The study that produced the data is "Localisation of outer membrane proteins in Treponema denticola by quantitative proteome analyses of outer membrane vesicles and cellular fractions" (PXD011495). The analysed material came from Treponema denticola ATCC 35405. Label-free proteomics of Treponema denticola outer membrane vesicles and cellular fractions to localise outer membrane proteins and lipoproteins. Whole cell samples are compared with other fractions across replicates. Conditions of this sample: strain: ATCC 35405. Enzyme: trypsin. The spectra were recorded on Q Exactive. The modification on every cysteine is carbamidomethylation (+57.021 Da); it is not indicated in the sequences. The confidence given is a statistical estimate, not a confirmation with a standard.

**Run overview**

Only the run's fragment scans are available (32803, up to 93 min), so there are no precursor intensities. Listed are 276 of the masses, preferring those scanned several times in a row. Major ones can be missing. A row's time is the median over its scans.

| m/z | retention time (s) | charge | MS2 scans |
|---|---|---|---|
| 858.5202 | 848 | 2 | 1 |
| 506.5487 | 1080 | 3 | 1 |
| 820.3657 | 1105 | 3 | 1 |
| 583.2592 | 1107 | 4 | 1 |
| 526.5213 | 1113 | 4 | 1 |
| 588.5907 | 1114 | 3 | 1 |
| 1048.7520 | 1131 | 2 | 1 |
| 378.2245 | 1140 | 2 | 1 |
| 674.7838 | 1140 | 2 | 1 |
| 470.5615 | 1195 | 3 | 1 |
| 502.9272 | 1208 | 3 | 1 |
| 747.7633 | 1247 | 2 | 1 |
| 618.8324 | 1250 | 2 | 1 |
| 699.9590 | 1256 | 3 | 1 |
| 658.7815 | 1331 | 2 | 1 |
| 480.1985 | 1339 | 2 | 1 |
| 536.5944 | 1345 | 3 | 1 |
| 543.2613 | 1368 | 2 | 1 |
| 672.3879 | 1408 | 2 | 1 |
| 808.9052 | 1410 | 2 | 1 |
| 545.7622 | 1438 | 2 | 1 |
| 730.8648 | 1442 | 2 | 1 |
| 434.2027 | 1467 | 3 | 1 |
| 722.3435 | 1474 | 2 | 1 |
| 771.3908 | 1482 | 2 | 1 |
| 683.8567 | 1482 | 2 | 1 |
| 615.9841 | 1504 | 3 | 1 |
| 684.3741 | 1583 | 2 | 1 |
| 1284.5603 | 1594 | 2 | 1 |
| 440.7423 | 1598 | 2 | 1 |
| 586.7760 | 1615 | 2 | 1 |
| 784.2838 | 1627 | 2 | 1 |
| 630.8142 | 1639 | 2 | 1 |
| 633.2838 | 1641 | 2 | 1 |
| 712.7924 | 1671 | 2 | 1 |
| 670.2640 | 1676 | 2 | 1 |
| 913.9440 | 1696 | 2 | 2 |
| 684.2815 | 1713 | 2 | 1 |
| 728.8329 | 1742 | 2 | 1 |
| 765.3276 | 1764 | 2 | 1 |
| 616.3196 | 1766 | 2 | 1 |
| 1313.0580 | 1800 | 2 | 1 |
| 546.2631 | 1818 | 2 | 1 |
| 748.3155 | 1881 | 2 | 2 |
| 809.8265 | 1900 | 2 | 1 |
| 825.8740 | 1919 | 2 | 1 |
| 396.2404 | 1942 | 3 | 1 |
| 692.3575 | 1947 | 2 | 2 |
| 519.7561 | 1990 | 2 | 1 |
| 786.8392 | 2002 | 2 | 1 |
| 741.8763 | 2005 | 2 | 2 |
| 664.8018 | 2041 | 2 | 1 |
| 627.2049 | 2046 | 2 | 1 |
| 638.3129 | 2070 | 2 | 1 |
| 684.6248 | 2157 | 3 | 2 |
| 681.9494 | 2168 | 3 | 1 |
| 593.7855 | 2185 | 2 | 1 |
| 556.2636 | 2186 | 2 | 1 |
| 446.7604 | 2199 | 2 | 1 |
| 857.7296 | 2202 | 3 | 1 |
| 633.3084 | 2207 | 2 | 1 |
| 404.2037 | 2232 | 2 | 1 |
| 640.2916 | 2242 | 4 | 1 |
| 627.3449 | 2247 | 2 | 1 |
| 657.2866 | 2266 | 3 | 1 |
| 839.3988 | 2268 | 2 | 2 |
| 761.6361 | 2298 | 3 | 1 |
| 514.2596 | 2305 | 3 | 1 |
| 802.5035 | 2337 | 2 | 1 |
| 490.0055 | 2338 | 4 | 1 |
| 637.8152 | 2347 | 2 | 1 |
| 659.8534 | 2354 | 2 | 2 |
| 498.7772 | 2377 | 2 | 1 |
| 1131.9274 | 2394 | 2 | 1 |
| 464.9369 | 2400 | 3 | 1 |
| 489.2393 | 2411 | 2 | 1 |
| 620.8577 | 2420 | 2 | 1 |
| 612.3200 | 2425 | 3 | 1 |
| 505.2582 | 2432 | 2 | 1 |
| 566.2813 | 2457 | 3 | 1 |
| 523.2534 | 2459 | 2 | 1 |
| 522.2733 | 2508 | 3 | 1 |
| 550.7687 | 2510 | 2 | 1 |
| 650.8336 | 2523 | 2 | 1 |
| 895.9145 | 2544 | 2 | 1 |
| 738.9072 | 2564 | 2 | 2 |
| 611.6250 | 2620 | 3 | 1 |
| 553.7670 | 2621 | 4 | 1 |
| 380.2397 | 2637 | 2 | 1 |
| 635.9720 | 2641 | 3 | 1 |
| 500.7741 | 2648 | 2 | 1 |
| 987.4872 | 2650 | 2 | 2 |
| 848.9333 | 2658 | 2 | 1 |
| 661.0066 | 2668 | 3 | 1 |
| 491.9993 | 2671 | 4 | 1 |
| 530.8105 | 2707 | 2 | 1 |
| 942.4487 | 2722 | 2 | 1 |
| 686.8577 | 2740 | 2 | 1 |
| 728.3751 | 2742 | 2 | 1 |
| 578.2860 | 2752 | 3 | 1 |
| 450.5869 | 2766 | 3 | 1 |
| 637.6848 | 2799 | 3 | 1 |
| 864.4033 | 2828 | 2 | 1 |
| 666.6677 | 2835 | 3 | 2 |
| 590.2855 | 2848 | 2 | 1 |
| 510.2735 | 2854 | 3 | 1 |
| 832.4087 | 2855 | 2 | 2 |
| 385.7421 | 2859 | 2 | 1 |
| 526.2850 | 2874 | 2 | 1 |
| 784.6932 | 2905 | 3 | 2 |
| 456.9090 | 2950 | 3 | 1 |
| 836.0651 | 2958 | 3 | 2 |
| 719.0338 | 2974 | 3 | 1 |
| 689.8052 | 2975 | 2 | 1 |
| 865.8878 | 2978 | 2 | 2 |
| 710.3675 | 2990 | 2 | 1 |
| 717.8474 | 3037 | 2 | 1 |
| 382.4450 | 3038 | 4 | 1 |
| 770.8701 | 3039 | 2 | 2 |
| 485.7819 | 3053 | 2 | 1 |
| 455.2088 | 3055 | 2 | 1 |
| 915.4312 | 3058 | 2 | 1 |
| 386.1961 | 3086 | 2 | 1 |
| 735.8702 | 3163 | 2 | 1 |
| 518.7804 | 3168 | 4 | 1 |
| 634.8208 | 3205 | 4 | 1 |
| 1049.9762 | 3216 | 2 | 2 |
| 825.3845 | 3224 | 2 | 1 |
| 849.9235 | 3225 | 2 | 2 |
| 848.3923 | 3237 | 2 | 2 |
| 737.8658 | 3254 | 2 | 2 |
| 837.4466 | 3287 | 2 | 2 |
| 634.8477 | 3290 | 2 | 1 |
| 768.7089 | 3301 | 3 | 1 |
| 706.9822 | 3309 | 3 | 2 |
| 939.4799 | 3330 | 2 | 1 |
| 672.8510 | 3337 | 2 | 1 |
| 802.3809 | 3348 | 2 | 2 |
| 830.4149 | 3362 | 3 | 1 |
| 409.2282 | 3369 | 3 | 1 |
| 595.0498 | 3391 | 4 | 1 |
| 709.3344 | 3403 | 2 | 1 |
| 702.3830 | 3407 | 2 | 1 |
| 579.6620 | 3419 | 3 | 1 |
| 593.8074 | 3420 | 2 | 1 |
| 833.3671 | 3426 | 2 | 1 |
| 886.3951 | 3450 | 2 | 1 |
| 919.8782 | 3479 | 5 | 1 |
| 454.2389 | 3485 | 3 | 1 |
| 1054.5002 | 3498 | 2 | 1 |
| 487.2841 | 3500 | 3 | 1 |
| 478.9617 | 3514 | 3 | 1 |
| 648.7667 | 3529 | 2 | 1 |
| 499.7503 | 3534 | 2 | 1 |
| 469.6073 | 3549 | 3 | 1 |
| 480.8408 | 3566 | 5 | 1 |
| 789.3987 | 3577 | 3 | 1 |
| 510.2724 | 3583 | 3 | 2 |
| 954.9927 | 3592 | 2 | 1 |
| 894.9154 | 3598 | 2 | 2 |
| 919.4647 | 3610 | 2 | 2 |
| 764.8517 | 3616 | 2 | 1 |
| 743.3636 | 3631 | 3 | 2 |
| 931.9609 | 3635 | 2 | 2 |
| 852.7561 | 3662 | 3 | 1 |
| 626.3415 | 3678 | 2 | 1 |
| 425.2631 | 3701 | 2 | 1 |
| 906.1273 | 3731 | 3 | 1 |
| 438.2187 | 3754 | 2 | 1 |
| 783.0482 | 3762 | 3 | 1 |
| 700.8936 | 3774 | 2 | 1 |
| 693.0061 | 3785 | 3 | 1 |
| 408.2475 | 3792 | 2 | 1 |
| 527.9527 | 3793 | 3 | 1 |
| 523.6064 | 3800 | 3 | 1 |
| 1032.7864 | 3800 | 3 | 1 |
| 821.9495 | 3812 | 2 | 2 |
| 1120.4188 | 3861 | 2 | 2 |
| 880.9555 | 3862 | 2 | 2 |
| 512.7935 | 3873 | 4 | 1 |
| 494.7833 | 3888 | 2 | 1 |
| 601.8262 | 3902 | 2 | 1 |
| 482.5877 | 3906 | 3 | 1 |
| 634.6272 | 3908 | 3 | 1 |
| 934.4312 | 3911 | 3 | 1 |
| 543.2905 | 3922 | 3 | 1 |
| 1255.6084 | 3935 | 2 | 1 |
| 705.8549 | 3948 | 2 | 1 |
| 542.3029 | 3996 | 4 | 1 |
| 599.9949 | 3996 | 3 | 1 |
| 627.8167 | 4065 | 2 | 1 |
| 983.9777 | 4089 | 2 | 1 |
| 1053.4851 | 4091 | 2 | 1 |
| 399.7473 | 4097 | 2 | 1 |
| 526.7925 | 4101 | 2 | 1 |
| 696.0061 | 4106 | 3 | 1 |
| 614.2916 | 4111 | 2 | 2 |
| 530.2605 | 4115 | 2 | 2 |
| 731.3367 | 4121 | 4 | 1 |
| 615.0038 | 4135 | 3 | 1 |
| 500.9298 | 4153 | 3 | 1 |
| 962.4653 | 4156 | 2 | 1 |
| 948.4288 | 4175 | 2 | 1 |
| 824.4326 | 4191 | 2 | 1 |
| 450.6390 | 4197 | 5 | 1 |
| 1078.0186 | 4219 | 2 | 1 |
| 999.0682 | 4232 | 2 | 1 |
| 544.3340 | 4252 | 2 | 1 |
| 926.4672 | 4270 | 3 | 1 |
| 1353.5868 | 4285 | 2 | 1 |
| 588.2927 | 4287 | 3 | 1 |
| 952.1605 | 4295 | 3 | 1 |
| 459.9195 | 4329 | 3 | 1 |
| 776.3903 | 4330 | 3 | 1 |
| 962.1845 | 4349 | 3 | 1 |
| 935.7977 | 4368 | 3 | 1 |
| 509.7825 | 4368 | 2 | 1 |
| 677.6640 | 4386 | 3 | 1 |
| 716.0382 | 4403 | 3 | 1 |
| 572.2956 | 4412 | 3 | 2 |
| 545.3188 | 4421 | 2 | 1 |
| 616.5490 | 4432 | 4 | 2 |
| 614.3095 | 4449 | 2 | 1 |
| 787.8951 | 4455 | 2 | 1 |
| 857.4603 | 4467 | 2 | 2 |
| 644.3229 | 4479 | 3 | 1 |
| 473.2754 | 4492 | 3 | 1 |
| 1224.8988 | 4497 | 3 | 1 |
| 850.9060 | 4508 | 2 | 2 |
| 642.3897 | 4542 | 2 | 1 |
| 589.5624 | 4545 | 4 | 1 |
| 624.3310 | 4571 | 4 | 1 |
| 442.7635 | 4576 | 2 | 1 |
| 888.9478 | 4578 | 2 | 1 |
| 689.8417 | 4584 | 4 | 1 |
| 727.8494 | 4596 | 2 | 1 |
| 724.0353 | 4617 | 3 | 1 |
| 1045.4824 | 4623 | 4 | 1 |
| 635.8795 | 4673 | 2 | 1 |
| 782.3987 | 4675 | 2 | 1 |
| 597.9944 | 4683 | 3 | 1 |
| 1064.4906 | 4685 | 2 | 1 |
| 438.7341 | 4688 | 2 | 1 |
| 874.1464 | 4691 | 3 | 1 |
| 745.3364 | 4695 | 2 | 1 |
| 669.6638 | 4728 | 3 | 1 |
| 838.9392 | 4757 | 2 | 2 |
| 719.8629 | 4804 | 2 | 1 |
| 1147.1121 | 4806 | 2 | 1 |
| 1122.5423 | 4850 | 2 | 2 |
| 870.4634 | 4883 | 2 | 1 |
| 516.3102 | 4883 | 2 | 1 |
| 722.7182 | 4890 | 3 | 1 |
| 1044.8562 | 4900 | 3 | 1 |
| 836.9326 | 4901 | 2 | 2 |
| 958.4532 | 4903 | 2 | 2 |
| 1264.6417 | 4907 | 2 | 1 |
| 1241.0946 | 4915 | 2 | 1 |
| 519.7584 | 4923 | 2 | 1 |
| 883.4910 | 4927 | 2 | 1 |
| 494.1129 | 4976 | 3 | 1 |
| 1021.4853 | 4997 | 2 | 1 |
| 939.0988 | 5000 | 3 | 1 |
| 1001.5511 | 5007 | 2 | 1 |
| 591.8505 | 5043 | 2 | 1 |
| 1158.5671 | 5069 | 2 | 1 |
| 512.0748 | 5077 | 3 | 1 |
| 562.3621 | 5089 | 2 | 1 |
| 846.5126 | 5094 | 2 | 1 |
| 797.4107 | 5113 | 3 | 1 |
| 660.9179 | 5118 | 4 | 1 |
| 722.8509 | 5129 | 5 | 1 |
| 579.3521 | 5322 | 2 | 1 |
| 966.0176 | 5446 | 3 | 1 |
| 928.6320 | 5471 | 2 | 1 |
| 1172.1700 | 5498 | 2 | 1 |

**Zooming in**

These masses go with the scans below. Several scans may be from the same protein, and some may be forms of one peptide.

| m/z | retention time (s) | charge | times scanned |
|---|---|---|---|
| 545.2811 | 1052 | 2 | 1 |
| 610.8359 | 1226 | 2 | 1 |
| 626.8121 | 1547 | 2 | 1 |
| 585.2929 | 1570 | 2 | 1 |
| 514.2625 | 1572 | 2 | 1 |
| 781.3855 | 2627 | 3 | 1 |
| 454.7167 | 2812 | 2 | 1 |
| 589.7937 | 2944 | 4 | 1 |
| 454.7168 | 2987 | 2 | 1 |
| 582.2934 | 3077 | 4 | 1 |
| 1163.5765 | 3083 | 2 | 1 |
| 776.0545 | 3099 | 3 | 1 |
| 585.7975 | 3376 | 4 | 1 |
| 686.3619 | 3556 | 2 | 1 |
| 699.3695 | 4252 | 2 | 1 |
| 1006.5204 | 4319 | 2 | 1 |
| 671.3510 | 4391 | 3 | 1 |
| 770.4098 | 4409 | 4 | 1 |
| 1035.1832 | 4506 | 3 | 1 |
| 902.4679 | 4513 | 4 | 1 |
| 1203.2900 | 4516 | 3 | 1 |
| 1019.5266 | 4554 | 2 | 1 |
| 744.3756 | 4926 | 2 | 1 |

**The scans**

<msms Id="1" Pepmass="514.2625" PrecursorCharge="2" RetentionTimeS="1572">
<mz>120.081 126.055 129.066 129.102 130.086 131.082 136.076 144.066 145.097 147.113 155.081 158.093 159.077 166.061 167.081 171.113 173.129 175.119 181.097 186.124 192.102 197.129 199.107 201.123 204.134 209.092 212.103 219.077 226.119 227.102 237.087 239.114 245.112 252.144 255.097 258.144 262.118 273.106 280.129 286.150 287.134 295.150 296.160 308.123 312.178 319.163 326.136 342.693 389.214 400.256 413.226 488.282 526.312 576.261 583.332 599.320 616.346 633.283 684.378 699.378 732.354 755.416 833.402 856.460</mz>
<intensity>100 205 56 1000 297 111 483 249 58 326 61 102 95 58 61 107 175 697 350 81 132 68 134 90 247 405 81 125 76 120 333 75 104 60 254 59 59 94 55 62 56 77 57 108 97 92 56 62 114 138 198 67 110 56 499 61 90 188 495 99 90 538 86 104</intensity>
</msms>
Candidate sequences:
* PPTVGAGEDGK - probable, 85%
From: Major outer sheath protein (TDE_0405, F7IWF6)
Peaks accounted for: 129.102 y1-H2O | 130.086 y1-NH3 | 147.113 y1 | 186.124 y2-H2O | 204.134 y2 | 296.160 b3 | 319.163 y3 | 576.261 y6 | 633.283 y7 | 732.354 y8 | 833.402 y9

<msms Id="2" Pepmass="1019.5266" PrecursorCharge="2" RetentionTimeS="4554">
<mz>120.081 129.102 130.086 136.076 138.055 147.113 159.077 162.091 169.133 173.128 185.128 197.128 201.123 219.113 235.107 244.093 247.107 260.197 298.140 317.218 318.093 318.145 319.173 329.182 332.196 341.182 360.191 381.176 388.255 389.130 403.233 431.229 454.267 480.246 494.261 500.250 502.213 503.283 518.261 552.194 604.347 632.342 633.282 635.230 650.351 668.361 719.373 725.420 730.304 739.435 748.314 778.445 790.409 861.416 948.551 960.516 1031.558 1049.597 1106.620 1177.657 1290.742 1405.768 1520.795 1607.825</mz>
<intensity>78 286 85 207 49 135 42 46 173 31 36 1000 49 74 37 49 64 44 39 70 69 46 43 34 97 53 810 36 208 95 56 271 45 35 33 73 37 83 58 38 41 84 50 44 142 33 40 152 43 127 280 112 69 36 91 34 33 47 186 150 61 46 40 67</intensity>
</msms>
Candidate sequences:
* (+26.02)-LGYASDDLAGTGLKFDAGLK - probable, 90%
From: Major outer sheath protein (TDE_0405, F7IWF6)
Peaks accounted for: 120.081 imm F | 129.102 y1-H2O | 130.086 y1-NH3 | 136.076 imm Y | 147.113 y1 | 159.077 internal AS | 169.133 a2 | 185.128 internal LA | 197.128 b2 | 235.107 internal YA | 244.093 internal DAG | 260.197 y2 | 317.218 y3 | 318.093 internal SDD | 329.182 internal GTGL | 332.196 a3 | 360.191 b3 | 388.255 y4 | 389.130 internal ASDD | 403.233 a4 | 431.229 b4 | 500.250 b5-H2O | 503.283 y5 | 518.261 b5 | 632.342 y6-H2O | 633.282 b6 | 650.351 y6 | 730.304 b7-H2O | 748.314 b7 | 778.445 y7 | 948.551 y9 | 1049.597 y10 | 1106.620 y11 | 1177.657 y12 | 1290.742 y13 | 1405.768 y14 | 1520.795 y15 | 1607.825 y16

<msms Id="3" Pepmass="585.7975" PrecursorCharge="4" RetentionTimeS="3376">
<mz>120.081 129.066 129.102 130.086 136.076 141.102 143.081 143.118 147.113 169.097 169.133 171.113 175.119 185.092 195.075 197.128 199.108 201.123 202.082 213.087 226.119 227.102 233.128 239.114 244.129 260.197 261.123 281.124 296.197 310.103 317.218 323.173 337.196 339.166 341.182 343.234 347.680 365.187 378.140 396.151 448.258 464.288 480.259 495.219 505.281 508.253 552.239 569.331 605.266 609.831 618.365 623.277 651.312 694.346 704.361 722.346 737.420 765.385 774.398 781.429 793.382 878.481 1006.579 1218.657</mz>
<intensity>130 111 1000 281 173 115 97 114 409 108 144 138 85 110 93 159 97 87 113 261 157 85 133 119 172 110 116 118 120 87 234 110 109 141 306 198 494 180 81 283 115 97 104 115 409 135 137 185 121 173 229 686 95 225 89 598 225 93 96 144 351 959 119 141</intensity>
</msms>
Candidate sequences:
* AGVHE(+14.02)DVAAGSNPDKPYLGMGLK - probable, 85%
From: Major outer sheath protein (TDE_0405, F7IWF6)
Peaks accounted for: 129.066 b2 | 129.102 y1-H2O | 130.086 y1-NH3 | 136.076 imm Y | 143.081 internal AA | 143.118 internal VA-CO | 147.113 y1 | 171.113 internal VA | 185.092 internal PD-CO | 202.082 internal SN | 213.087 internal PD | 233.128 internal PY-CO | 244.129 internal DK | 260.197 y2 | 261.123 internal PY | 281.124 internal HE(+14.02) | 317.218 y3 | 341.182 internal PDK | 378.140 internal HE(+14.02)D-H2O | 396.151 internal HE(+14.02)D | 448.258 y4 | 480.259 a5 | 495.219 internal VHE(+14.02)D | 505.281 y5 | 508.253 b5 | 605.266 b6-H2O | 609.831 y11^2 | 618.365 y6 | 623.277 b6 | 722.346 b7 | 765.385 y15-H2O^2 | 774.398 y15^2 | 781.429 y7 | 793.382 b8 | 878.481 y8 | 1006.579 y9 | 1218.657 y11

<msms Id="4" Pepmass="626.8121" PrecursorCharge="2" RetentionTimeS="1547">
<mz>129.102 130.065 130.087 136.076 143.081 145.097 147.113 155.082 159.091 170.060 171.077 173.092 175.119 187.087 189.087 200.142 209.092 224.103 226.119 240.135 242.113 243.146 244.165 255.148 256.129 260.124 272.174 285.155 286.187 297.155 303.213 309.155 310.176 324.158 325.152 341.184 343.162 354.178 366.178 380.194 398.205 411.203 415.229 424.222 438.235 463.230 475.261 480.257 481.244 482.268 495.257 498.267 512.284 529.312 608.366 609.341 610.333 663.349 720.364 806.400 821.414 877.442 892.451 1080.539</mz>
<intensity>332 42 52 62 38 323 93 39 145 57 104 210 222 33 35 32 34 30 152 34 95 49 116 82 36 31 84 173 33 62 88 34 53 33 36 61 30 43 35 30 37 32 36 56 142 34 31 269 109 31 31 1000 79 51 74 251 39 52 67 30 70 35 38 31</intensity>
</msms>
Candidate sequences:
* TASTATGPAANKY - secure, 99%
From: Major outer sheath protein (TDE_0405, F7IWF6)
Peaks accounted for: 136.076 imm Y | 145.097 a2 | 155.082 b2-H2O | 173.092 b2 | 226.119 internal GPA | 240.135 internal PAA | 242.113 b3-H2O | 256.129 internal TGP | 260.124 b3 | 297.155 internal GPAA | 310.176 y2 | 343.162 b4-H2O | 354.178 internal PAAN | 424.222 y3 | 495.257 y4 | 663.349 y6 | 720.364 y7 | 821.414 y8 | 892.451 y9 | 1080.539 y11

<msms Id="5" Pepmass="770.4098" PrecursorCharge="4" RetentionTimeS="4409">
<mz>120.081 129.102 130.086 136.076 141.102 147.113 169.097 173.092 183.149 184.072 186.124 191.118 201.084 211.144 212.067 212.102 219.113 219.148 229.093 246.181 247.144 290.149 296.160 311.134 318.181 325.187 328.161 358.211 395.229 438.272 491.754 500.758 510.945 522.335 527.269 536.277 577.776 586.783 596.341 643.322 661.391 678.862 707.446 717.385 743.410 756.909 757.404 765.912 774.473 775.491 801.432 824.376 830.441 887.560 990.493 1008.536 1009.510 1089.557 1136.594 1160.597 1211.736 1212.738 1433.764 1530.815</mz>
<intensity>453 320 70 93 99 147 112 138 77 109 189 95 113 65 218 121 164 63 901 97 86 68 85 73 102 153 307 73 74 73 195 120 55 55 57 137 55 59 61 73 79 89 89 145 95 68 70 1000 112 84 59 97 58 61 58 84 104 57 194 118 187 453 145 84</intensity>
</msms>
Candidate sequences:
* AEGKPIFSSTAAVFAAPPTVGAGEDGKYLVK - secure, 99%
From: Major outer sheath protein (TDE_0405, F7IWF6)
Peaks accounted for: 120.081 imm F | 129.102 y1-H2O | 130.086 y1-NH3 | 136.076 imm Y | 141.102 internal AP-CO | 147.113 y1 | 169.097 internal AP | 173.092 a2 | 183.149 internal PI-CO | 186.124 internal GK | 191.118 internal FA-CO | 201.084 b2 | 211.144 internal PI | 219.113 internal FA | 219.148 internal VF-CO | 246.181 y2 | 247.144 internal VF | 290.149 internal FAA | 296.160 internal PPT | 318.181 internal AVF | 358.211 internal PIF | 395.229 internal PPTV | 500.758 b10-H2O^2 | 510.945 y15^3 | 536.277 b11-H2O^2 | 596.341 b6 | 707.446 y6 | 717.385 y14^2 | 743.410 b7 | 756.909 y15-H2O^2 | 757.404 y15-NH3^2 | 765.912 y15^2 | 801.432 y16^2 | 830.441 b8 | 1008.536 y9 | 1089.557 b11 | 1136.594 y11 | 1160.597 b12 | 1433.764 y14 | 1530.815 y15

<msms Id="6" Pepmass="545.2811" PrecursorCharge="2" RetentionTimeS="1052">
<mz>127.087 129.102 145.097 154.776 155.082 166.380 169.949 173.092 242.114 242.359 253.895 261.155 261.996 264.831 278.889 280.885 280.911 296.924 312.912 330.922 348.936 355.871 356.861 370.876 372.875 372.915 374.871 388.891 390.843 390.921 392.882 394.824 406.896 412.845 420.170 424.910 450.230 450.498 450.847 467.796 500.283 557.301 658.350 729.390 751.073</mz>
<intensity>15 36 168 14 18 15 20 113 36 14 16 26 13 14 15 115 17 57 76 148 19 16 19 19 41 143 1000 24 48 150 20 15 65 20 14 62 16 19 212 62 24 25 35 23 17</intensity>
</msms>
Compared with scan 4, this peptide measures about 163.06 Da lighter. The peaks in common include that scan's b2. Shifted by that mass: scan 4's y3 to 261.155 (y2 here), y6 to 500.283 (y5 here), y7 to 557.301 (y6 here), y8 to 658.350 (y7 here), y9 to 729.390 (y8 here).
Candidate sequences:
* TASTATGPAANK - probable, 95%
From: Major outer sheath protein (TDE_0405, F7IWF6)
Peaks accounted for: 129.102 y1-H2O | 145.097 a2 | 155.082 b2-H2O | 173.092 b2 | 242.114 b3-H2O | 261.155 y2 | 450.230 y10-H2O^2 | 500.283 y5 | 557.301 y6 | 658.350 y7 | 729.390 y8

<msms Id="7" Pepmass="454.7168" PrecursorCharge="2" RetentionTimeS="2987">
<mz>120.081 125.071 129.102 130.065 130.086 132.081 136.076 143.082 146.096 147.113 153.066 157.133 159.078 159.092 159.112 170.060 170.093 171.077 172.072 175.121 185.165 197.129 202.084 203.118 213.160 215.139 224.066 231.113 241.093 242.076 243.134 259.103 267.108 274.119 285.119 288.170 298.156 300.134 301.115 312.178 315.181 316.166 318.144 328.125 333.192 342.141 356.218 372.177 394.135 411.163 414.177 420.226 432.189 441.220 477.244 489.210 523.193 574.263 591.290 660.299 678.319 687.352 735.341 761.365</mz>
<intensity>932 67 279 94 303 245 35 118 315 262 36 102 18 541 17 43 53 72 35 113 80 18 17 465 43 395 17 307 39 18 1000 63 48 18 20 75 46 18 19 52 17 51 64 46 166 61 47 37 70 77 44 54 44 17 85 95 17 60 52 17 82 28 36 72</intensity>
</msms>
Candidate sequences:
* (+26.02)-FGSNGSWK - probable, 90%
From: Major outer sheath protein (TDE_0405, F7IWF6)
Peaks accounted for: 120.081 imm F | 129.102 y1-H2O | 130.086 y1-NH3 | 146.096 a1 | 147.113 y1 | 159.092 imm W | 172.072 internal NG | 202.084 internal SN | 203.118 a2 | 231.113 b2 | 241.093 internal GSN-H2O | 259.103 internal GSN | 274.119 internal SW | 300.134 b3-H2O | 315.181 y2-H2O | 316.166 y2-NH3 | 318.144 b3 | 333.192 y2 | 414.177 b4-H2O | 420.226 y3 | 432.189 b4 | 477.244 y4 | 489.210 b5 | 574.263 y5-NH3 | 591.290 y5 | 678.319 y6 | 735.341 y7

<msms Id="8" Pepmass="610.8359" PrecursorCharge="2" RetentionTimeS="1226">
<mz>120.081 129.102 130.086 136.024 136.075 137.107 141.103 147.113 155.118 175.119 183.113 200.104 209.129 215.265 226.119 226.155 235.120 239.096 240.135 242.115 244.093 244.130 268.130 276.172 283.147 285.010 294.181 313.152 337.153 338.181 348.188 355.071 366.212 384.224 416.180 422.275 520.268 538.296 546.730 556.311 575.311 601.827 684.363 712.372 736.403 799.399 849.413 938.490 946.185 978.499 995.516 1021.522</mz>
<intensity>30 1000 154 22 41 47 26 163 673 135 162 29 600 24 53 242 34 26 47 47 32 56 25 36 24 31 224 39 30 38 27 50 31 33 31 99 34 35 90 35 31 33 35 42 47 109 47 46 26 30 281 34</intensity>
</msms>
Candidate sequences:
* (+26.02)-AKGTTAQDKFK - probable, 85%
From: Major outer sheath protein (TDE_0405, F7IWF6)
Peaks accounted for: 120.081 imm F | 129.102 y1-H2O | 130.086 y1-NH3 | 147.113 y1 | 200.104 internal AQ | 209.129 b2-NH3 | 226.155 b2 | 244.093 internal QD | 244.130 internal DK | 276.172 y2-H2O | 294.181 y2 | 366.212 b4-H2O | 384.224 b4 | 416.180 internal TAQD | 422.275 y3 | 520.268 y4-NH3 | 538.296 b6-H2O | 556.311 b6 | 601.827 precursor-H2O^2 | 684.363 b7 | 736.403 y6 | 799.399 b8 | 938.490 y8 | 978.499 y9-NH3 | 995.516 y9

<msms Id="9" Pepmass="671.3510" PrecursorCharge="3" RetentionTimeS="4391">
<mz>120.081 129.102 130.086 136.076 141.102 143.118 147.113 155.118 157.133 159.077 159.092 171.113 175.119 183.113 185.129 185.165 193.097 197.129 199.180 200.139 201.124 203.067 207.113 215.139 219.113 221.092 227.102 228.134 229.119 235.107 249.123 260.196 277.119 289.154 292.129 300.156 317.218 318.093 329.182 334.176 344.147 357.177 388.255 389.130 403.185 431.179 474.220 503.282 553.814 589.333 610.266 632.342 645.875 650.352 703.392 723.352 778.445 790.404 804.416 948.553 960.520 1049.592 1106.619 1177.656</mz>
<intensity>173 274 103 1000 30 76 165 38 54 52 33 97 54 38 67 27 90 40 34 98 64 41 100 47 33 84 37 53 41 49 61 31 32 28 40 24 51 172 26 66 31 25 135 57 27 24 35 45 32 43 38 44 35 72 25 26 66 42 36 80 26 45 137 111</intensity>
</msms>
Relative to scan 2, this peptide measures about 26.01 Da lighter. The peaks in common include that scan's y4, y5, y6, y7, y9, y10, y11 and y12. Moved by the same mass: that scan's b3 to 334.176.
Candidate sequences:
* LGYASDDLAGTGLKFDAGLK - secure, 99%
From: Major outer sheath protein (TDE_0405, F7IWF6)
Peaks accounted for: 120.081 imm F | 129.102 y1-H2O | 130.086 y1-NH3 | 136.076 imm Y | 143.118 a2 | 147.113 y1 | 157.133 internal LA-CO | 159.077 internal AS | 171.113 b2 | 185.129 internal LA | 193.097 internal GY-CO | 201.124 internal DL-CO | 203.067 internal SD | 207.113 internal YA-CO | 221.092 internal GY | 229.119 internal DL | 235.107 internal YA | 260.196 y2 | 292.129 internal GYA | 300.156 internal DLA | 317.218 y3 | 318.093 internal SDD | 329.182 internal GTGL | 334.176 b3 | 344.147 internal DDL | 357.177 internal DLAG | 388.255 y4 | 389.130 internal ASDD | 431.179 internal SDDL | 503.282 y5 | 553.814 y11^2 | 589.333 y12^2 | 632.342 y6-H2O | 645.875 y13^2 | 650.352 y6 | 703.392 y14^2 | 778.445 y7 | 804.416 y16^2 | 948.553 y9 | 1049.592 y10 | 1106.619 y11 | 1177.656 y12

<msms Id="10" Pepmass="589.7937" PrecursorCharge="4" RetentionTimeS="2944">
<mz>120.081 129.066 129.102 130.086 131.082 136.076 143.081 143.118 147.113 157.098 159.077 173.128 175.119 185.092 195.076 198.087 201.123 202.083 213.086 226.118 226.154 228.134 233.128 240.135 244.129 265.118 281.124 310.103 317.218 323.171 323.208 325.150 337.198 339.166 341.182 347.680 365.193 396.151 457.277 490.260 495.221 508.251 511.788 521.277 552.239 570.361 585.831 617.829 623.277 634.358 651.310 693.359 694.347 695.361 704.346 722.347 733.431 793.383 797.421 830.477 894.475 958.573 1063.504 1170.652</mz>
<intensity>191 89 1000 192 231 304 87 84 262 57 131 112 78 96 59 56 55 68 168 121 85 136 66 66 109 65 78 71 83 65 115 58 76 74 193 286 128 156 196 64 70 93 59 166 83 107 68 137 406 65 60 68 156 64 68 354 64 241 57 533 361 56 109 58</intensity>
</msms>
Relative to scan 3, this peptide measures about 15.98 Da heavier. Shared peaks include scan 3's b2, b5, b6, b7, b8, y1 and y3. Shifted by that mass, divided by the ion's charge: scan 3's y5 to 521.277, y6 to 634.358, y7 to 797.421, y8 to 894.475, y11^2 to 617.829.
Candidate sequences:
* AGVHE(+14.02)DVAAGSNPDKPYLGM(+15.99)GLK - probable, 85%
From: Major outer sheath protein (TDE_0405, F7IWF6)
Peaks accounted for: 129.066 b2 | 129.102 y1-H2O | 130.086 y1-NH3 | 136.076 imm Y | 147.113 y1 | 228.134 b3 | 317.218 y3 | 337.198 a4 | 341.182 internal PDK | 365.193 b4 | 396.151 internal HE(+14.02)D | 457.277 y5-CH4SO | 495.221 internal VHE(+14.02)D | 508.251 b5 | 511.788 y9^2 | 521.277 y5 | 570.361 y6-CH4SO | 585.831 y11-CH4SO^2 | 617.829 y11^2 | 623.277 b6 | 634.358 y6 | 694.347 a7 | 722.347 b7 | 793.383 b8 | 797.421 y7 | 830.477 y8-CH4SO | 894.475 y8 | 958.573 y9-CH4SO | 1170.652 y11-CH4SO

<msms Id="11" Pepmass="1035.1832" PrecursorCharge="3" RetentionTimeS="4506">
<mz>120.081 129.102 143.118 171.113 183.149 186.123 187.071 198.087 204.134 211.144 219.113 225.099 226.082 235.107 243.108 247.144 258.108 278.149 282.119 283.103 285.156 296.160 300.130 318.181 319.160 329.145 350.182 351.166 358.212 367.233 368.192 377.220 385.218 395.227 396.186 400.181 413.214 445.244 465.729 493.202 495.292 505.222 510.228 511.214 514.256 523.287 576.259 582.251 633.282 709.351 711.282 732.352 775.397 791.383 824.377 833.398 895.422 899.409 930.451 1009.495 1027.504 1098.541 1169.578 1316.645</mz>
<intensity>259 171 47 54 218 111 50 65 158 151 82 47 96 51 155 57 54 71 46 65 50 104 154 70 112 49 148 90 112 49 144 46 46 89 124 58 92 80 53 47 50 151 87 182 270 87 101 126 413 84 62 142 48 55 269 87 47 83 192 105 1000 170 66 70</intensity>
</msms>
Candidate sequences:
* QNGIDAEGKPIFSSTAAVFAAPPTVGAGEDGK with an M+1 precursor - probable, 90%
From: Major outer sheath protein (TDE_0405, F7IWF6)
Peaks accounted for: 120.081 imm F | 129.102 y1-H2O | 143.118 internal GI-CO | 171.113 internal GI | 183.149 internal PI-CO | 186.123 y2-H2O | 187.071 internal DA | 204.134 y2 | 211.144 internal PI | 219.113 internal FA | 225.099 b2-H2O | 226.082 b2-NH3 | 235.107 internal FS | 243.108 b2 | 247.144 internal VF | 258.108 internal AEG | 278.149 internal PPT-H2O | 282.119 b3-H2O | 283.103 b3-NH3 | 285.156 internal NGI | 296.160 internal PPT | 300.130 b3 | 318.181 internal AVF | 319.160 y3 | 358.212 internal PIF | 385.218 a4 | 395.227 internal PPTV | 396.186 b4-NH3 | 400.181 internal NGID | 413.214 b4 | 445.244 internal PIFS | 465.729 y10^2 | 505.222 y5 | 510.228 b5-H2O | 511.214 b5-NH3 | 514.256 y11^2 | 523.287 internal PPTVGA | 576.259 y6 | 582.251 b6-NH3 | 633.282 y7 | 732.352 y8 | 833.398 y9 | 895.422 b9-H2O | 930.451 y10 | 1009.495 y11-H2O | 1027.504 y11 | 1098.541 y12 | 1169.578 y13 | 1316.645 y14

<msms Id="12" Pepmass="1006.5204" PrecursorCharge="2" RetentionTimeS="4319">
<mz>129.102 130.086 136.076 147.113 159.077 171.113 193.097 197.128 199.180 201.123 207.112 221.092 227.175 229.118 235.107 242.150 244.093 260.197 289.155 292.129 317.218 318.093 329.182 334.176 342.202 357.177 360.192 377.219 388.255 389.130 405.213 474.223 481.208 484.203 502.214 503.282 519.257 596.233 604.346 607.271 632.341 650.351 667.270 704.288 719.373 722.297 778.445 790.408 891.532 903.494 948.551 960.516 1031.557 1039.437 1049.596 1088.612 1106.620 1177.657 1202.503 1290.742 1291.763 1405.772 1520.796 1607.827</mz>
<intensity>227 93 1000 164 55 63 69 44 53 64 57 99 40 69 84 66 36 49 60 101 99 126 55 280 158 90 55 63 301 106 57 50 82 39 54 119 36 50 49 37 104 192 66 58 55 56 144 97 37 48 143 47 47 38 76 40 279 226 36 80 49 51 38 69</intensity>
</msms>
Same neutral mass as scan 9, in a different charge state. The peaks in common include that scan's y4, y5, y6, y7, y9, y10, y11 and y12.
Candidate sequences:
* LGYASDDLAGTGLKFDAGLK - secure, 99%
From: Major outer sheath protein (TDE_0405, F7IWF6)
Peaks accounted for: 129.102 y1-H2O | 130.086 y1-NH3 | 136.076 imm Y | 147.113 y1 | 159.077 internal AS | 171.113 b2 | 193.097 internal GY-CO | 201.123 internal DL-CO | 207.112 internal YA-CO | 221.092 internal GY | 229.118 internal DL | 235.107 internal YA | 242.150 internal LAG | 244.093 internal DAG | 260.197 y2 | 292.129 internal GYA | 317.218 y3 | 318.093 internal SDD | 329.182 internal GTGL | 334.176 b3 | 357.177 internal DLAG | 377.219 a4 | 388.255 y4 | 389.130 internal ASDD | 405.213 b4 | 503.282 y5 | 607.271 b6 | 632.341 y6-H2O | 650.351 y6 | 704.288 b7-H2O | 722.297 b7 | 778.445 y7 | 891.532 y8 | 948.551 y9 | 1049.596 y10 | 1088.612 y11-H2O | 1106.620 y11 | 1177.657 y12 | 1290.742 y13 | 1405.772 y14 | 1520.796 y15 | 1607.827 y16

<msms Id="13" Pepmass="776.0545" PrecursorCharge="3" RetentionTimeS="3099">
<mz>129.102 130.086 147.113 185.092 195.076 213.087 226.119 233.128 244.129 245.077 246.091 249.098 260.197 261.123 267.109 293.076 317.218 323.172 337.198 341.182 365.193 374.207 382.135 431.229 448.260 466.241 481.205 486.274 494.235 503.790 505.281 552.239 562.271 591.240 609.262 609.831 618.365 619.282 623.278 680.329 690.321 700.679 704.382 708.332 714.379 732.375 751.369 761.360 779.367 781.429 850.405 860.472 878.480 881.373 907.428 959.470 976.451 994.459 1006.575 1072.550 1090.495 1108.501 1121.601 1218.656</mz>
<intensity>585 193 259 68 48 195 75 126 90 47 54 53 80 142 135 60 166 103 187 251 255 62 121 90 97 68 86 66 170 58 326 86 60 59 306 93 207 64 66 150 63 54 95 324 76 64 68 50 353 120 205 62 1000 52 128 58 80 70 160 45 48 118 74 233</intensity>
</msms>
Relative to scan 3, this peptide measures about 14.02 Da lighter. Recurring here: that scan's y4, y5, y6, y7, y8, y9, y11 and y11^2. Moved by the same mass: that scan's b5 to 494.235, b6 to 609.262, b7 to 708.332, b8 to 779.367.
Candidate sequences:
* AGVHEDVAAGSNPDKPYLGMGLK - secure, 99%
From: Major outer sheath protein (TDE_0405, F7IWF6)
Peaks accounted for: 129.102 y1-H2O | 130.086 y1-NH3 | 147.113 y1 | 185.092 internal PD-CO | 213.087 internal PD | 233.128 internal PY-CO | 244.129 internal DK | 245.077 internal ED | 246.091 internal GMG | 249.098 internal HE-H2O | 260.197 y2 | 261.123 internal PY | 267.109 internal HE | 317.218 y3 | 337.198 a4 | 341.182 internal PDK | 365.193 b4 | 374.207 internal PYL | 382.135 internal HED | 431.229 y4-NH3 | 448.260 y4 | 466.241 a5 | 481.205 internal VHED | 494.235 b5 | 503.790 y9^2 | 505.281 y5 | 562.271 internal PYLGM | 609.262 b6 | 609.831 y11^2 | 618.365 y6 | 690.321 b7-H2O | 708.332 b7 | 714.379 internal PDKPYL | 751.369 a8 | 761.360 b8-H2O | 779.367 b8 | 781.429 y7 | 850.405 b9 | 878.480 y8 | 907.428 b10 | 976.451 b11-H2O | 994.459 b11 | 1006.575 y9 | 1090.495 b12-H2O | 1108.501 b12 | 1121.601 y10 | 1218.656 y11

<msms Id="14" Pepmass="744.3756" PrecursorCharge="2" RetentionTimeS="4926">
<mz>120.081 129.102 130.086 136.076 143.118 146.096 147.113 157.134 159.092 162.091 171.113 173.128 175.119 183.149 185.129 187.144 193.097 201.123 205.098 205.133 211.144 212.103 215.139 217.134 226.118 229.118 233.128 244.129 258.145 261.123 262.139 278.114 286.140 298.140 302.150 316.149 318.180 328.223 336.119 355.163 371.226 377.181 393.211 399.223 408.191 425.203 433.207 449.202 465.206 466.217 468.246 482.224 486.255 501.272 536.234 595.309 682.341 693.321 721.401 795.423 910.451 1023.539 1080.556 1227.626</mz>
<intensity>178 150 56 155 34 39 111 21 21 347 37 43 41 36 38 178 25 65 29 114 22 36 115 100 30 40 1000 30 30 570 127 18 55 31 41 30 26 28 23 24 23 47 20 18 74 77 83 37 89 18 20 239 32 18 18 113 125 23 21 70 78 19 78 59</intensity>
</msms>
Candidate sequences:
* (+26.02)-YAFGLDLSLGYDK - probable, 85%
From: Major outer sheath protein (TDE_0405, F7IWF6)
Peaks accounted for: 120.081 imm F | 129.102 y1-H2O | 130.086 y1-NH3 | 136.076 imm Y | 143.118 internal GL-CO | 147.113 y1 | 162.091 a1 | 171.113 internal GL | 173.128 internal LS-CO | 201.123 internal LS | 205.098 internal FG | 229.118 internal LD | 233.128 a2 | 244.129 y2-H2O | 258.145 internal SLG | 261.123 b2 | 262.139 y2 | 286.140 internal GLD | 298.140 internal DLS-H2O | 316.149 internal DLS | 318.180 internal FGL | 336.119 internal GYD | 371.226 internal LSLG | 399.223 internal GLDL | 408.191 b3 | 425.203 y3 | 433.207 internal FGLD | 449.202 internal LGYD | 482.224 y4 | 595.309 y5 | 682.341 y6 | 693.321 b6 | 795.423 y7 | 910.451 y8 | 1023.539 y9 | 1080.556 y10 | 1227.626 y11

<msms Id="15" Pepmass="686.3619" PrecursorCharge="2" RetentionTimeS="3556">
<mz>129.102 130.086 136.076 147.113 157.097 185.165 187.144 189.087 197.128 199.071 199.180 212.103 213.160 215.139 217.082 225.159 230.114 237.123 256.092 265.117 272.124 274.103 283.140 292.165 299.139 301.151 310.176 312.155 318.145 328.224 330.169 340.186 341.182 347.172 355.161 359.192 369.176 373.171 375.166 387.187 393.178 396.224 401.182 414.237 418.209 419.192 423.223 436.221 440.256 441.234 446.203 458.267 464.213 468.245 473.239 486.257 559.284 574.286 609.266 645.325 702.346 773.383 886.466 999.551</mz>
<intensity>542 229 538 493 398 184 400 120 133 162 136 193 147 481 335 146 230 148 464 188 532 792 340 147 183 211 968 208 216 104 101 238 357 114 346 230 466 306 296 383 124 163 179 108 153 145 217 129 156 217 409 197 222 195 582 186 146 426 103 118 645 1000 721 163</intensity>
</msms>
Candidate sequences:
* VGDTLIAGATYYK - secure, 99%
From: Major outer sheath protein (TDE_0405, F7IWF6)
Peaks accounted for: 129.102 a2 | 130.086 y1-NH3 | 136.076 imm Y | 147.113 y1 | 157.097 b2 | 187.144 internal TL-CO | 189.087 internal DT-CO | 197.128 internal TL-H2O | 199.071 internal DT-H2O | 212.103 internal GAT-H2O | 215.139 internal TL | 217.082 internal DT | 230.114 internal GAT | 237.123 internal TY-CO | 256.092 internal GDT-H2O | 265.117 internal TY | 272.124 b3 | 274.103 internal GDT | 292.165 y2-H2O | 301.151 internal AGAT | 310.176 y2 | 312.155 internal DTL-H2O | 328.224 internal TLI | 330.169 internal DTL | 355.161 b4-H2O | 373.171 b4 | 387.187 internal GDTL | 393.178 internal GATY | 468.245 b5-H2O | 473.239 y3 | 486.257 b5 | 574.286 y4 | 645.325 y5 | 702.346 y6 | 773.383 y7 | 886.466 y8 | 999.551 y9

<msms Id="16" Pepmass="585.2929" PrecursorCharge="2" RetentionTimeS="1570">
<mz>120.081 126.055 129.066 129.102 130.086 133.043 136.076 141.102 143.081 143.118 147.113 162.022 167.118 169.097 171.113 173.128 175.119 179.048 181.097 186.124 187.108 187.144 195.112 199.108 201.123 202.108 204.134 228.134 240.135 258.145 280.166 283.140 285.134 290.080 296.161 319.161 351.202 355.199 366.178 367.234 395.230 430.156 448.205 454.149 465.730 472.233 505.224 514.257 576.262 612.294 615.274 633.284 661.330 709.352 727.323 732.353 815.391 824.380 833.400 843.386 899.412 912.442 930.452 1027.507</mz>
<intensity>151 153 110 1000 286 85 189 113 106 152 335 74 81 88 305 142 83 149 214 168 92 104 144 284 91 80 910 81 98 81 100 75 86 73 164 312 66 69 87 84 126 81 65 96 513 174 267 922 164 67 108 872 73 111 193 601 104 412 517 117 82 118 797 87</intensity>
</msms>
Relative to scan 1, this peptide measures about 142.06 Da heavier. The peaks in common include that scan's y1, y2, y3, y6, y7, y8 and y9.
Candidate sequences:
* AAPPTVGAGEDGK - secure, 99%
From: Major outer sheath protein (TDE_0405, F7IWF6)
Peaks accounted for: 129.066 internal GA | 129.102 y1-H2O | 130.086 y1-NH3 | 141.102 internal AP-CO | 143.081 b2 | 147.113 y1 | 167.118 internal PP-CO | 169.097 internal AP | 171.113 internal PT-CO | 173.128 internal TV-CO | 181.097 internal PT-H2O | 186.124 y2-H2O | 187.108 y2-NH3 | 195.112 internal PP | 199.108 internal PT | 201.123 internal TV | 204.134 y2 | 228.134 internal VGA | 240.135 b3 | 258.145 internal TVG | 296.161 internal PPT | 319.161 y3 | 355.199 internal PTVG | 395.230 internal PPTV | 448.205 y4 | 465.730 y10^2 | 505.224 y5 | 514.257 y11^2 | 576.262 y6 | 615.274 y7-H2O | 633.284 y7 | 732.353 y8 | 815.391 y9-H2O | 833.400 y9 | 912.442 y10-H2O | 930.452 y10 | 1027.507 y11

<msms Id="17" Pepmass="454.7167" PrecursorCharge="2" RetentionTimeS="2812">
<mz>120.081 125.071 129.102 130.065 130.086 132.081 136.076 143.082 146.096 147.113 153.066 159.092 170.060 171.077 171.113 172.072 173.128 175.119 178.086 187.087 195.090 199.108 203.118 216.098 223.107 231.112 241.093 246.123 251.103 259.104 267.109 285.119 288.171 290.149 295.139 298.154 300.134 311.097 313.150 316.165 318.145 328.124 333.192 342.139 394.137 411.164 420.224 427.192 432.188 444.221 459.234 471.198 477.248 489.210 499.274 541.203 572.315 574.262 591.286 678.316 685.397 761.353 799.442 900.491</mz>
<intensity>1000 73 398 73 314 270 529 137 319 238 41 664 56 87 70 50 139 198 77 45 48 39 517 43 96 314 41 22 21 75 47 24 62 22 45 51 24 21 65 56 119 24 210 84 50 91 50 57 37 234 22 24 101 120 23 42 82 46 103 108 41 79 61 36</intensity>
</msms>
Same precursor as scan 7, but 3 min earlier. Shared peaks include that scan's b4, b5, y1, y2, y3, y4, y5 and y6.
Candidate sequences:
* (+26.02)-FGSNGSWK - favoured, 80%
From: Major outer sheath protein (TDE_0405, F7IWF6), if the peptide is right
Peaks accounted for: 120.081 imm F | 129.102 y1-H2O | 130.086 y1-NH3 | 146.096 a1 | 147.113 y1 | 159.092 imm W | 172.072 internal NG | 203.118 a2 | 231.112 b2 | 241.093 internal GSN-H2O | 259.104 internal GSN | 290.149 a3 | 300.134 b3-H2O | 316.165 y2-NH3 | 318.145 b3 | 333.192 y2 | 420.224 y3 | 432.188 b4 | 459.234 y4-H2O | 471.198 b5-H2O | 477.248 y4 | 489.210 b5 | 574.262 y5-NH3 | 591.286 y5 | 678.316 y6

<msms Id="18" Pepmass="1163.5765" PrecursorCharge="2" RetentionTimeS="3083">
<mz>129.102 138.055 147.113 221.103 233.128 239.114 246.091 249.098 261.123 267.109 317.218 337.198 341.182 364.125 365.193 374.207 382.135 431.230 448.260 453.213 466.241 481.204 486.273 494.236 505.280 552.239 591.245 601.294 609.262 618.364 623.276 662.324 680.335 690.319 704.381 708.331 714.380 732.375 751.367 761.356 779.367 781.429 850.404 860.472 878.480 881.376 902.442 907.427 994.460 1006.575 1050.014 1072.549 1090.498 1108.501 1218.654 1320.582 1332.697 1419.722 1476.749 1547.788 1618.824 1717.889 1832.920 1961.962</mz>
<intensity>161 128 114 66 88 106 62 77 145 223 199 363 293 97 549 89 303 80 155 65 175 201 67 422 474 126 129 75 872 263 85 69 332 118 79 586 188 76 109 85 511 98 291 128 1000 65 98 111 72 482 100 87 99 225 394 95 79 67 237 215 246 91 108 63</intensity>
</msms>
The same neutral mass as scan 13, in a different charge state and at about the same time. Recurring here: that scan's y3, y4, y5, y6, y7, y8, y9 and y11.
Candidate sequences:
* AGVHEDVAAGSNPDKPYLGMGLK - secure, 99%
From: Major outer sheath protein (TDE_0405, F7IWF6)
Peaks accounted for: 129.102 y1-H2O | 147.113 y1 | 233.128 internal PY-CO | 239.114 internal HE-CO | 246.091 internal GMG | 249.098 internal HE-H2O | 261.123 internal PY | 267.109 internal HE | 317.218 y3 | 337.198 a4 | 341.182 internal PDK | 364.125 internal HED-H2O | 365.193 b4 | 374.207 internal PYL | 382.135 internal HED | 431.230 y4-NH3 | 448.260 y4 | 466.241 a5 | 481.204 internal VHED | 494.236 b5 | 505.280 y5 | 601.294 internal PDKPY | 609.262 b6 | 618.364 y6 | 680.335 a7 | 690.319 b7-H2O | 708.331 b7 | 714.380 internal PDKPYL | 761.356 b8-H2O | 779.367 b8 | 781.429 y7 | 850.404 b9 | 878.480 y8 | 902.442 b18-H2O^2 | 907.427 b10 | 994.460 b11 | 1006.575 y9 | 1050.014 y20^2 | 1090.498 b12-H2O | 1108.501 b12 | 1218.654 y11 | 1320.582 b14 | 1332.697 y12 | 1419.722 y13 | 1476.749 y14 | 1547.788 y15 | 1618.824 y16 | 1717.889 y17 | 1832.920 y18 | 1961.962 y19

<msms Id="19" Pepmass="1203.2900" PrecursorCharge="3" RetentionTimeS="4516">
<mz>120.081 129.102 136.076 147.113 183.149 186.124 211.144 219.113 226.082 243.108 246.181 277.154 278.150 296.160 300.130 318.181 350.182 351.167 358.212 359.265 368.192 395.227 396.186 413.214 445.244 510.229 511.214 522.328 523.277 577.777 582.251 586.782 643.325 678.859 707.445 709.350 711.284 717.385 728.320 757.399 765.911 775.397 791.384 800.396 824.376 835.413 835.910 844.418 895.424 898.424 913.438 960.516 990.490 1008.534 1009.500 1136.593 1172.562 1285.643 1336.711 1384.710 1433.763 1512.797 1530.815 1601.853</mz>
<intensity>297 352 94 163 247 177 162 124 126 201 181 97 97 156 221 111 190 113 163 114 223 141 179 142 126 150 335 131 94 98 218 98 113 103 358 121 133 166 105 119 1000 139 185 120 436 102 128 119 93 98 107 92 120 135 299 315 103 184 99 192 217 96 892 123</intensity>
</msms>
Candidate sequences:
* QNGIDAEGKPIFSSTAAVFAAPPTVGAGEDGKYLVK with an M+2 precursor - probable, 90%
From: Major outer sheath protein (TDE_0405, F7IWF6)
Peaks accounted for: 120.081 imm F | 129.102 y1-H2O | 136.076 imm Y | 147.113 y1 | 183.149 internal PI-CO | 186.124 internal GK | 211.144 internal PI | 219.113 internal FA | 226.082 b2-NH3 | 243.108 b2 | 246.181 y2 | 277.154 internal YL | 278.150 internal PPT-H2O | 296.160 internal PPT | 300.130 b3 | 318.181 internal AVF | 358.212 internal PIF | 359.265 y3 | 395.227 internal PPTV | 396.186 b4-NH3 | 413.214 b4 | 445.244 internal PIFS | 510.229 b5-H2O | 511.214 b5-NH3 | 522.328 y4 | 582.251 b6-NH3 | 707.445 y6 | 717.385 y14^2 | 728.320 b7 | 757.399 y15-NH3^2 | 765.911 y15^2 | 835.413 b17-H2O^2 | 835.910 b17-NH3^2 | 844.418 b17^2 | 895.424 b9-H2O | 913.438 b9 | 1008.534 y9 | 1136.593 y11 | 1336.711 y13 | 1433.763 y14 | 1512.797 y15-H2O | 1530.815 y15 | 1601.853 y16

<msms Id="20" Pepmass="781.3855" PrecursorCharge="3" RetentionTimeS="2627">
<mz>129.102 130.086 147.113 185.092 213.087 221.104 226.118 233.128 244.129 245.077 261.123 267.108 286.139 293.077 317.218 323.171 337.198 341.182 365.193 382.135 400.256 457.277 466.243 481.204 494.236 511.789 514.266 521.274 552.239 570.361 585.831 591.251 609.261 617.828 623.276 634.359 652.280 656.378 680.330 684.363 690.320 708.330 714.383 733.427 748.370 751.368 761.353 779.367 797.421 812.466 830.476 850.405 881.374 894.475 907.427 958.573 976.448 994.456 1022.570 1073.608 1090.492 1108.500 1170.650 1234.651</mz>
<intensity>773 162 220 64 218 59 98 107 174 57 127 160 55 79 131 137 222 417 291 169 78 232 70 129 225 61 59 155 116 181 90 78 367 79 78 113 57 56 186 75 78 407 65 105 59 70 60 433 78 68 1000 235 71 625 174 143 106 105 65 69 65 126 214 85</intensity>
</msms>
Relative to scan 10, the neutral mass is about 14.01 Da lighter. Recurring here: scan 10's y1, y3, y5, y6, y7, y8, y9^2 and y11^2. Shifted by that mass: that scan's b5 to 494.236, b6 to 609.261, b7 to 708.330, b8 to 779.367.
Candidate sequences:
* AGVHEDVAAGSNPDKPYLGM(+15.99)GLK - secure, 99%
From: Major outer sheath protein (TDE_0405, F7IWF6)
Peaks accounted for: 129.102 y1-H2O | 130.086 y1-NH3 | 147.113 y1 | 185.092 internal PD-CO | 213.087 internal PD | 233.128 internal PY-CO | 244.129 internal DK | 245.077 internal ED | 261.123 internal PY | 267.108 internal HE | 286.139 internal DVA | 317.218 y3 | 337.198 a4 | 341.182 internal PDK | 365.193 b4 | 382.135 internal HED | 400.256 y4-CH4SO | 457.277 y5-CH4SO | 466.243 a5 | 481.204 internal VHED | 494.236 b5 | 511.789 y9^2 | 521.274 y5 | 570.361 y6-CH4SO | 585.831 y11-CH4SO^2 | 591.251 b6-H2O | 609.261 b6 | 617.828 y11^2 | 634.359 y6 | 652.280 b14-NH3^2 | 690.320 b7-H2O | 708.330 b7 | 714.383 internal PDKPYL | 733.427 y7-CH4SO | 751.368 a8 | 761.353 b8-H2O | 779.367 b8 | 797.421 y7 | 830.476 y8-CH4SO | 850.405 b9 | 894.475 y8 | 907.427 b10 | 958.573 y9-CH4SO | 976.448 b11-H2O | 994.456 b11 | 1022.570 y9 | 1090.492 b12-H2O | 1108.500 b12 | 1170.650 y11-CH4SO | 1234.651 y11

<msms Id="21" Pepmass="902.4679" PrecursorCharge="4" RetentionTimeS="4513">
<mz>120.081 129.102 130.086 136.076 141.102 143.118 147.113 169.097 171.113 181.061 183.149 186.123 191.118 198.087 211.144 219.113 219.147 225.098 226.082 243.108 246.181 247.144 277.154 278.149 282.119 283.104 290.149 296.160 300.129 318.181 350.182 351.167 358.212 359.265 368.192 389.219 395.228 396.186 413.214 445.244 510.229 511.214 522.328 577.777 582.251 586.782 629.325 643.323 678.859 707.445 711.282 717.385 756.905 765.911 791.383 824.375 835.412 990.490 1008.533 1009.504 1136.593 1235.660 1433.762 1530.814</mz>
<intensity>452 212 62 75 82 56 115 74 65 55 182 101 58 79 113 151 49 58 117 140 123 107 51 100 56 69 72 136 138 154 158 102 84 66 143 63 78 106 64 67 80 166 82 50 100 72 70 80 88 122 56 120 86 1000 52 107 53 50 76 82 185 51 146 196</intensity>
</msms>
Candidate sequences:
* QNGIDAEGKPIFSSTAAVFAAPPTVGAGEDGKYLVK with an M+1 precursor - probable, 90%
From: Major outer sheath protein (TDE_0405, F7IWF6)
Peaks accounted for: 120.081 imm F | 129.102 y1-H2O | 130.086 y1-NH3 | 136.076 imm Y | 141.102 internal AP-CO | 143.118 internal GI-CO | 147.113 y1 | 169.097 internal AP | 171.113 internal GI | 183.149 internal PI-CO | 186.123 internal GK | 191.118 internal FA-CO | 211.144 internal PI | 219.113 internal FA | 219.147 internal VF-CO | 225.098 b2-H2O | 226.082 b2-NH3 | 243.108 b2 | 246.181 y2 | 247.144 internal VF | 277.154 internal YL | 278.149 internal PPT-H2O | 282.119 b3-H2O | 283.104 b3-NH3 | 290.149 internal FAA | 296.160 internal PPT | 300.129 b3 | 318.181 internal AVF | 358.212 internal PIF | 359.265 y3 | 389.219 internal AAVF | 395.228 internal PPTV | 396.186 b4-NH3 | 413.214 b4 | 445.244 internal PIFS | 510.229 b5-H2O | 511.214 b5-NH3 | 522.328 y4 | 582.251 b6-NH3 | 707.445 y6 | 717.385 y14^2 | 756.905 y15-H2O^2 | 765.911 y15^2 | 835.412 b17-H2O^2 | 1008.533 y9 | 1136.593 y11 | 1235.660 y12 | 1433.762 y14 | 1530.814 y15

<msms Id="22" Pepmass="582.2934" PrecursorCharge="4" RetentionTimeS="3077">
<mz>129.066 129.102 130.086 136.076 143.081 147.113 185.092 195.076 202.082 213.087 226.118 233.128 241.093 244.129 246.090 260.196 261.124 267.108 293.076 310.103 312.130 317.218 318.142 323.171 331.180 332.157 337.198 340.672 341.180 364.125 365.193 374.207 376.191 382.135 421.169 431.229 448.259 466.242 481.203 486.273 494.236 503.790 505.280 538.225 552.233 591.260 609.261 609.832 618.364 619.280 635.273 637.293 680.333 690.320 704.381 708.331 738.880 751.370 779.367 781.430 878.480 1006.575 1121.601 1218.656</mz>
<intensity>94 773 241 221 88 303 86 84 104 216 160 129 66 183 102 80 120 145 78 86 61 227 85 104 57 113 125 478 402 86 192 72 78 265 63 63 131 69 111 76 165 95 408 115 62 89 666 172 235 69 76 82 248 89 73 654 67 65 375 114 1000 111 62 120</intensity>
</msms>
Same neutral mass as scan 13, in a different charge state and at about the same time. The peaks in common include that scan's y6, y7, y8, y9, y9^2, y10, y11 and y11^2.
Candidate sequences:
* AGVHEDVAAGSNPDKPYLGMGLK - secure, 99%
From: Major outer sheath protein (TDE_0405, F7IWF6)
Peaks accounted for: 129.066 b2 | 129.102 y1-H2O | 130.086 y1-NH3 | 136.076 imm Y | 143.081 internal AA | 147.113 y1 | 185.092 internal PD-CO | 202.082 internal SN | 213.087 internal PD | 233.128 internal PY-CO | 244.129 internal DK | 246.090 internal GMG | 260.196 y2 | 261.124 internal PY | 267.108 internal HE | 317.218 y3 | 337.198 a4 | 341.180 internal PDK | 364.125 internal HED-H2O | 365.193 b4 | 374.207 internal PYL | 382.135 internal HED | 431.229 y4-NH3 | 448.259 y4 | 466.242 a5 | 481.203 internal VHED | 494.236 b5 | 503.790 y9^2 | 505.280 y5 | 609.261 b6 | 609.832 y11^2 | 618.364 y6 | 680.333 a7 | 690.320 b7-H2O | 708.331 b7 | 738.880 y14^2 | 751.370 a8 | 779.367 b8 | 781.430 y7 | 878.480 y8 | 1006.575 y9 | 1121.601 y10 | 1218.656 y11

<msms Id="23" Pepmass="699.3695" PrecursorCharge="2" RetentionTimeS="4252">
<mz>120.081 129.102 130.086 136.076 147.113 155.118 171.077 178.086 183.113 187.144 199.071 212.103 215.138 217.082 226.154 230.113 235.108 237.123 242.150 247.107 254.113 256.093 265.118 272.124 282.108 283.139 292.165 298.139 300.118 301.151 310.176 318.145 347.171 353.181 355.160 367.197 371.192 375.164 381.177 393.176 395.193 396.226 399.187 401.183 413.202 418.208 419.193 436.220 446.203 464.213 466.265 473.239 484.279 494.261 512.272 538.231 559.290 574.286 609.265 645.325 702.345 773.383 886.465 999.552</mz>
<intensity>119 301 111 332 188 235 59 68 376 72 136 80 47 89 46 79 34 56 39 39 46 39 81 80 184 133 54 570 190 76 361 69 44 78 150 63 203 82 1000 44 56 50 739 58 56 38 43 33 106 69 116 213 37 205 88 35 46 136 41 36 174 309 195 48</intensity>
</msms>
Against scan 15, the neutral mass is about 26.02 Da heavier. Shared peaks include that scan's y2, y3, y4, y5, y6, y7, y8 and y9. Shifted by that mass: that scan's b2 to 183.113, b3 to 298.139, b4 to 399.187, b5 to 512.272.
Candidate sequences:
* (+26.02)-VGDTLIAGATYYK - probable, 90%
From: Major outer sheath protein (TDE_0405, F7IWF6)
Peaks accounted for: 129.102 y1-H2O | 130.086 y1-NH3 | 136.076 imm Y | 147.113 y1 | 155.118 a2 | 183.113 b2 | 187.144 internal TL-CO | 199.071 internal DT-H2O | 212.103 internal GAT-H2O | 215.138 internal TL | 217.082 internal DT | 230.113 internal GAT | 237.123 internal TY-CO | 242.150 internal IAG | 247.107 internal TY-H2O | 265.118 internal TY | 292.165 y2-H2O | 298.139 b3 | 301.151 internal AGAT | 310.176 y2 | 371.192 a4 | 381.177 b4-H2O | 393.176 internal GATY | 399.187 b4 | 473.239 y3 | 484.279 a5 | 494.261 b5-H2O | 512.272 b5 | 574.286 y4 | 645.325 y5 | 702.345 y6 | 773.383 y7 | 886.465 y8 | 999.552 y9

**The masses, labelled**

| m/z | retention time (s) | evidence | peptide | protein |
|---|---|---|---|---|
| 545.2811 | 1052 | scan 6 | TASTATGPAANK | Major outer sheath protein (F7IWF6) |
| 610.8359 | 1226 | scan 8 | (+26.02)-AKGTTAQDKFK | Major outer sheath protein (F7IWF6) |
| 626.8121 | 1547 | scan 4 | TASTATGPAANKY | Major outer sheath protein (F7IWF6) |
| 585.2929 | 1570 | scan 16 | AAPPTVGAGEDGK | Major outer sheath protein (F7IWF6) |
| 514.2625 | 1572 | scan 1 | PPTVGAGEDGK | Major outer sheath protein (F7IWF6) |
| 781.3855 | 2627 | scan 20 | AGVHEDVAAGSNPDKPYLGM(+15.99)GLK | Major outer sheath protein (F7IWF6) |
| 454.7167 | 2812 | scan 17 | (+26.02)-FGSNGSWK (uncertain) | Major outer sheath protein (F7IWF6), if the peptide is right |
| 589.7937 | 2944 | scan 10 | AGVHE(+14.02)DVAAGSNPDKPYLGM(+15.99)GLK | Major outer sheath protein (F7IWF6) |
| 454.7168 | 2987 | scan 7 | (+26.02)-FGSNGSWK | Major outer sheath protein (F7IWF6) |
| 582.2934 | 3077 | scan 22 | AGVHEDVAAGSNPDKPYLGMGLK | Major outer sheath protein (F7IWF6) |
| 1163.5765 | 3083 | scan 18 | AGVHEDVAAGSNPDKPYLGMGLK | Major outer sheath protein (F7IWF6) |
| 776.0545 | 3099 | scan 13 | AGVHEDVAAGSNPDKPYLGMGLK | Major outer sheath protein (F7IWF6) |
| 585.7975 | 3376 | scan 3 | AGVHE(+14.02)DVAAGSNPDKPYLGMGLK | Major outer sheath protein (F7IWF6) |
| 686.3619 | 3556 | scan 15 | VGDTLIAGATYYK | Major outer sheath protein (F7IWF6) |
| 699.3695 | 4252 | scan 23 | (+26.02)-VGDTLIAGATYYK | Major outer sheath protein (F7IWF6) |
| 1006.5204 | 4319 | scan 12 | LGYASDDLAGTGLKFDAGLK | Major outer sheath protein (F7IWF6) |
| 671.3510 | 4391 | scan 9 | LGYASDDLAGTGLKFDAGLK | Major outer sheath protein (F7IWF6) |
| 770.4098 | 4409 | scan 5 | AEGKPIFSSTAAVFAAPPTVGAGEDGKYLVK | Major outer sheath protein (F7IWF6) |
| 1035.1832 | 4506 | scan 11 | QNGIDAEGKPIFSSTAAVFAAPPTVGAGEDGK with an M+1 precursor | Major outer sheath protein (F7IWF6) |
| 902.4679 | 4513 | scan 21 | QNGIDAEGKPIFSSTAAVFAAPPTVGAGEDGKYLVK with an M+1 precursor | Major outer sheath protein (F7IWF6) |
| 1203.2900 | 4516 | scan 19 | QNGIDAEGKPIFSSTAAVFAAPPTVGAGEDGKYLVK with an M+2 precursor | Major outer sheath protein (F7IWF6) |
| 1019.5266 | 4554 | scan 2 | (+26.02)-LGYASDDLAGTGLKFDAGLK | Major outer sheath protein (F7IWF6) |
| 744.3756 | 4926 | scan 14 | (+26.02)-YAFGLDLSLGYDK | Major outer sheath protein (F7IWF6) |

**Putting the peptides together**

- Scans 1, 2, 3, 4, 5, 6, 7, 8, 9, 10, 11, 12, 13, 14, 15, 16, 18, 19, 20, 21, 22 and 23: 13 peptides of Major outer sheath protein (TDE_0405, F7IWF6). These scans cover residues 171-209, 215-288 and 309-331 of its 543 residues. Scan 17 may belong here too.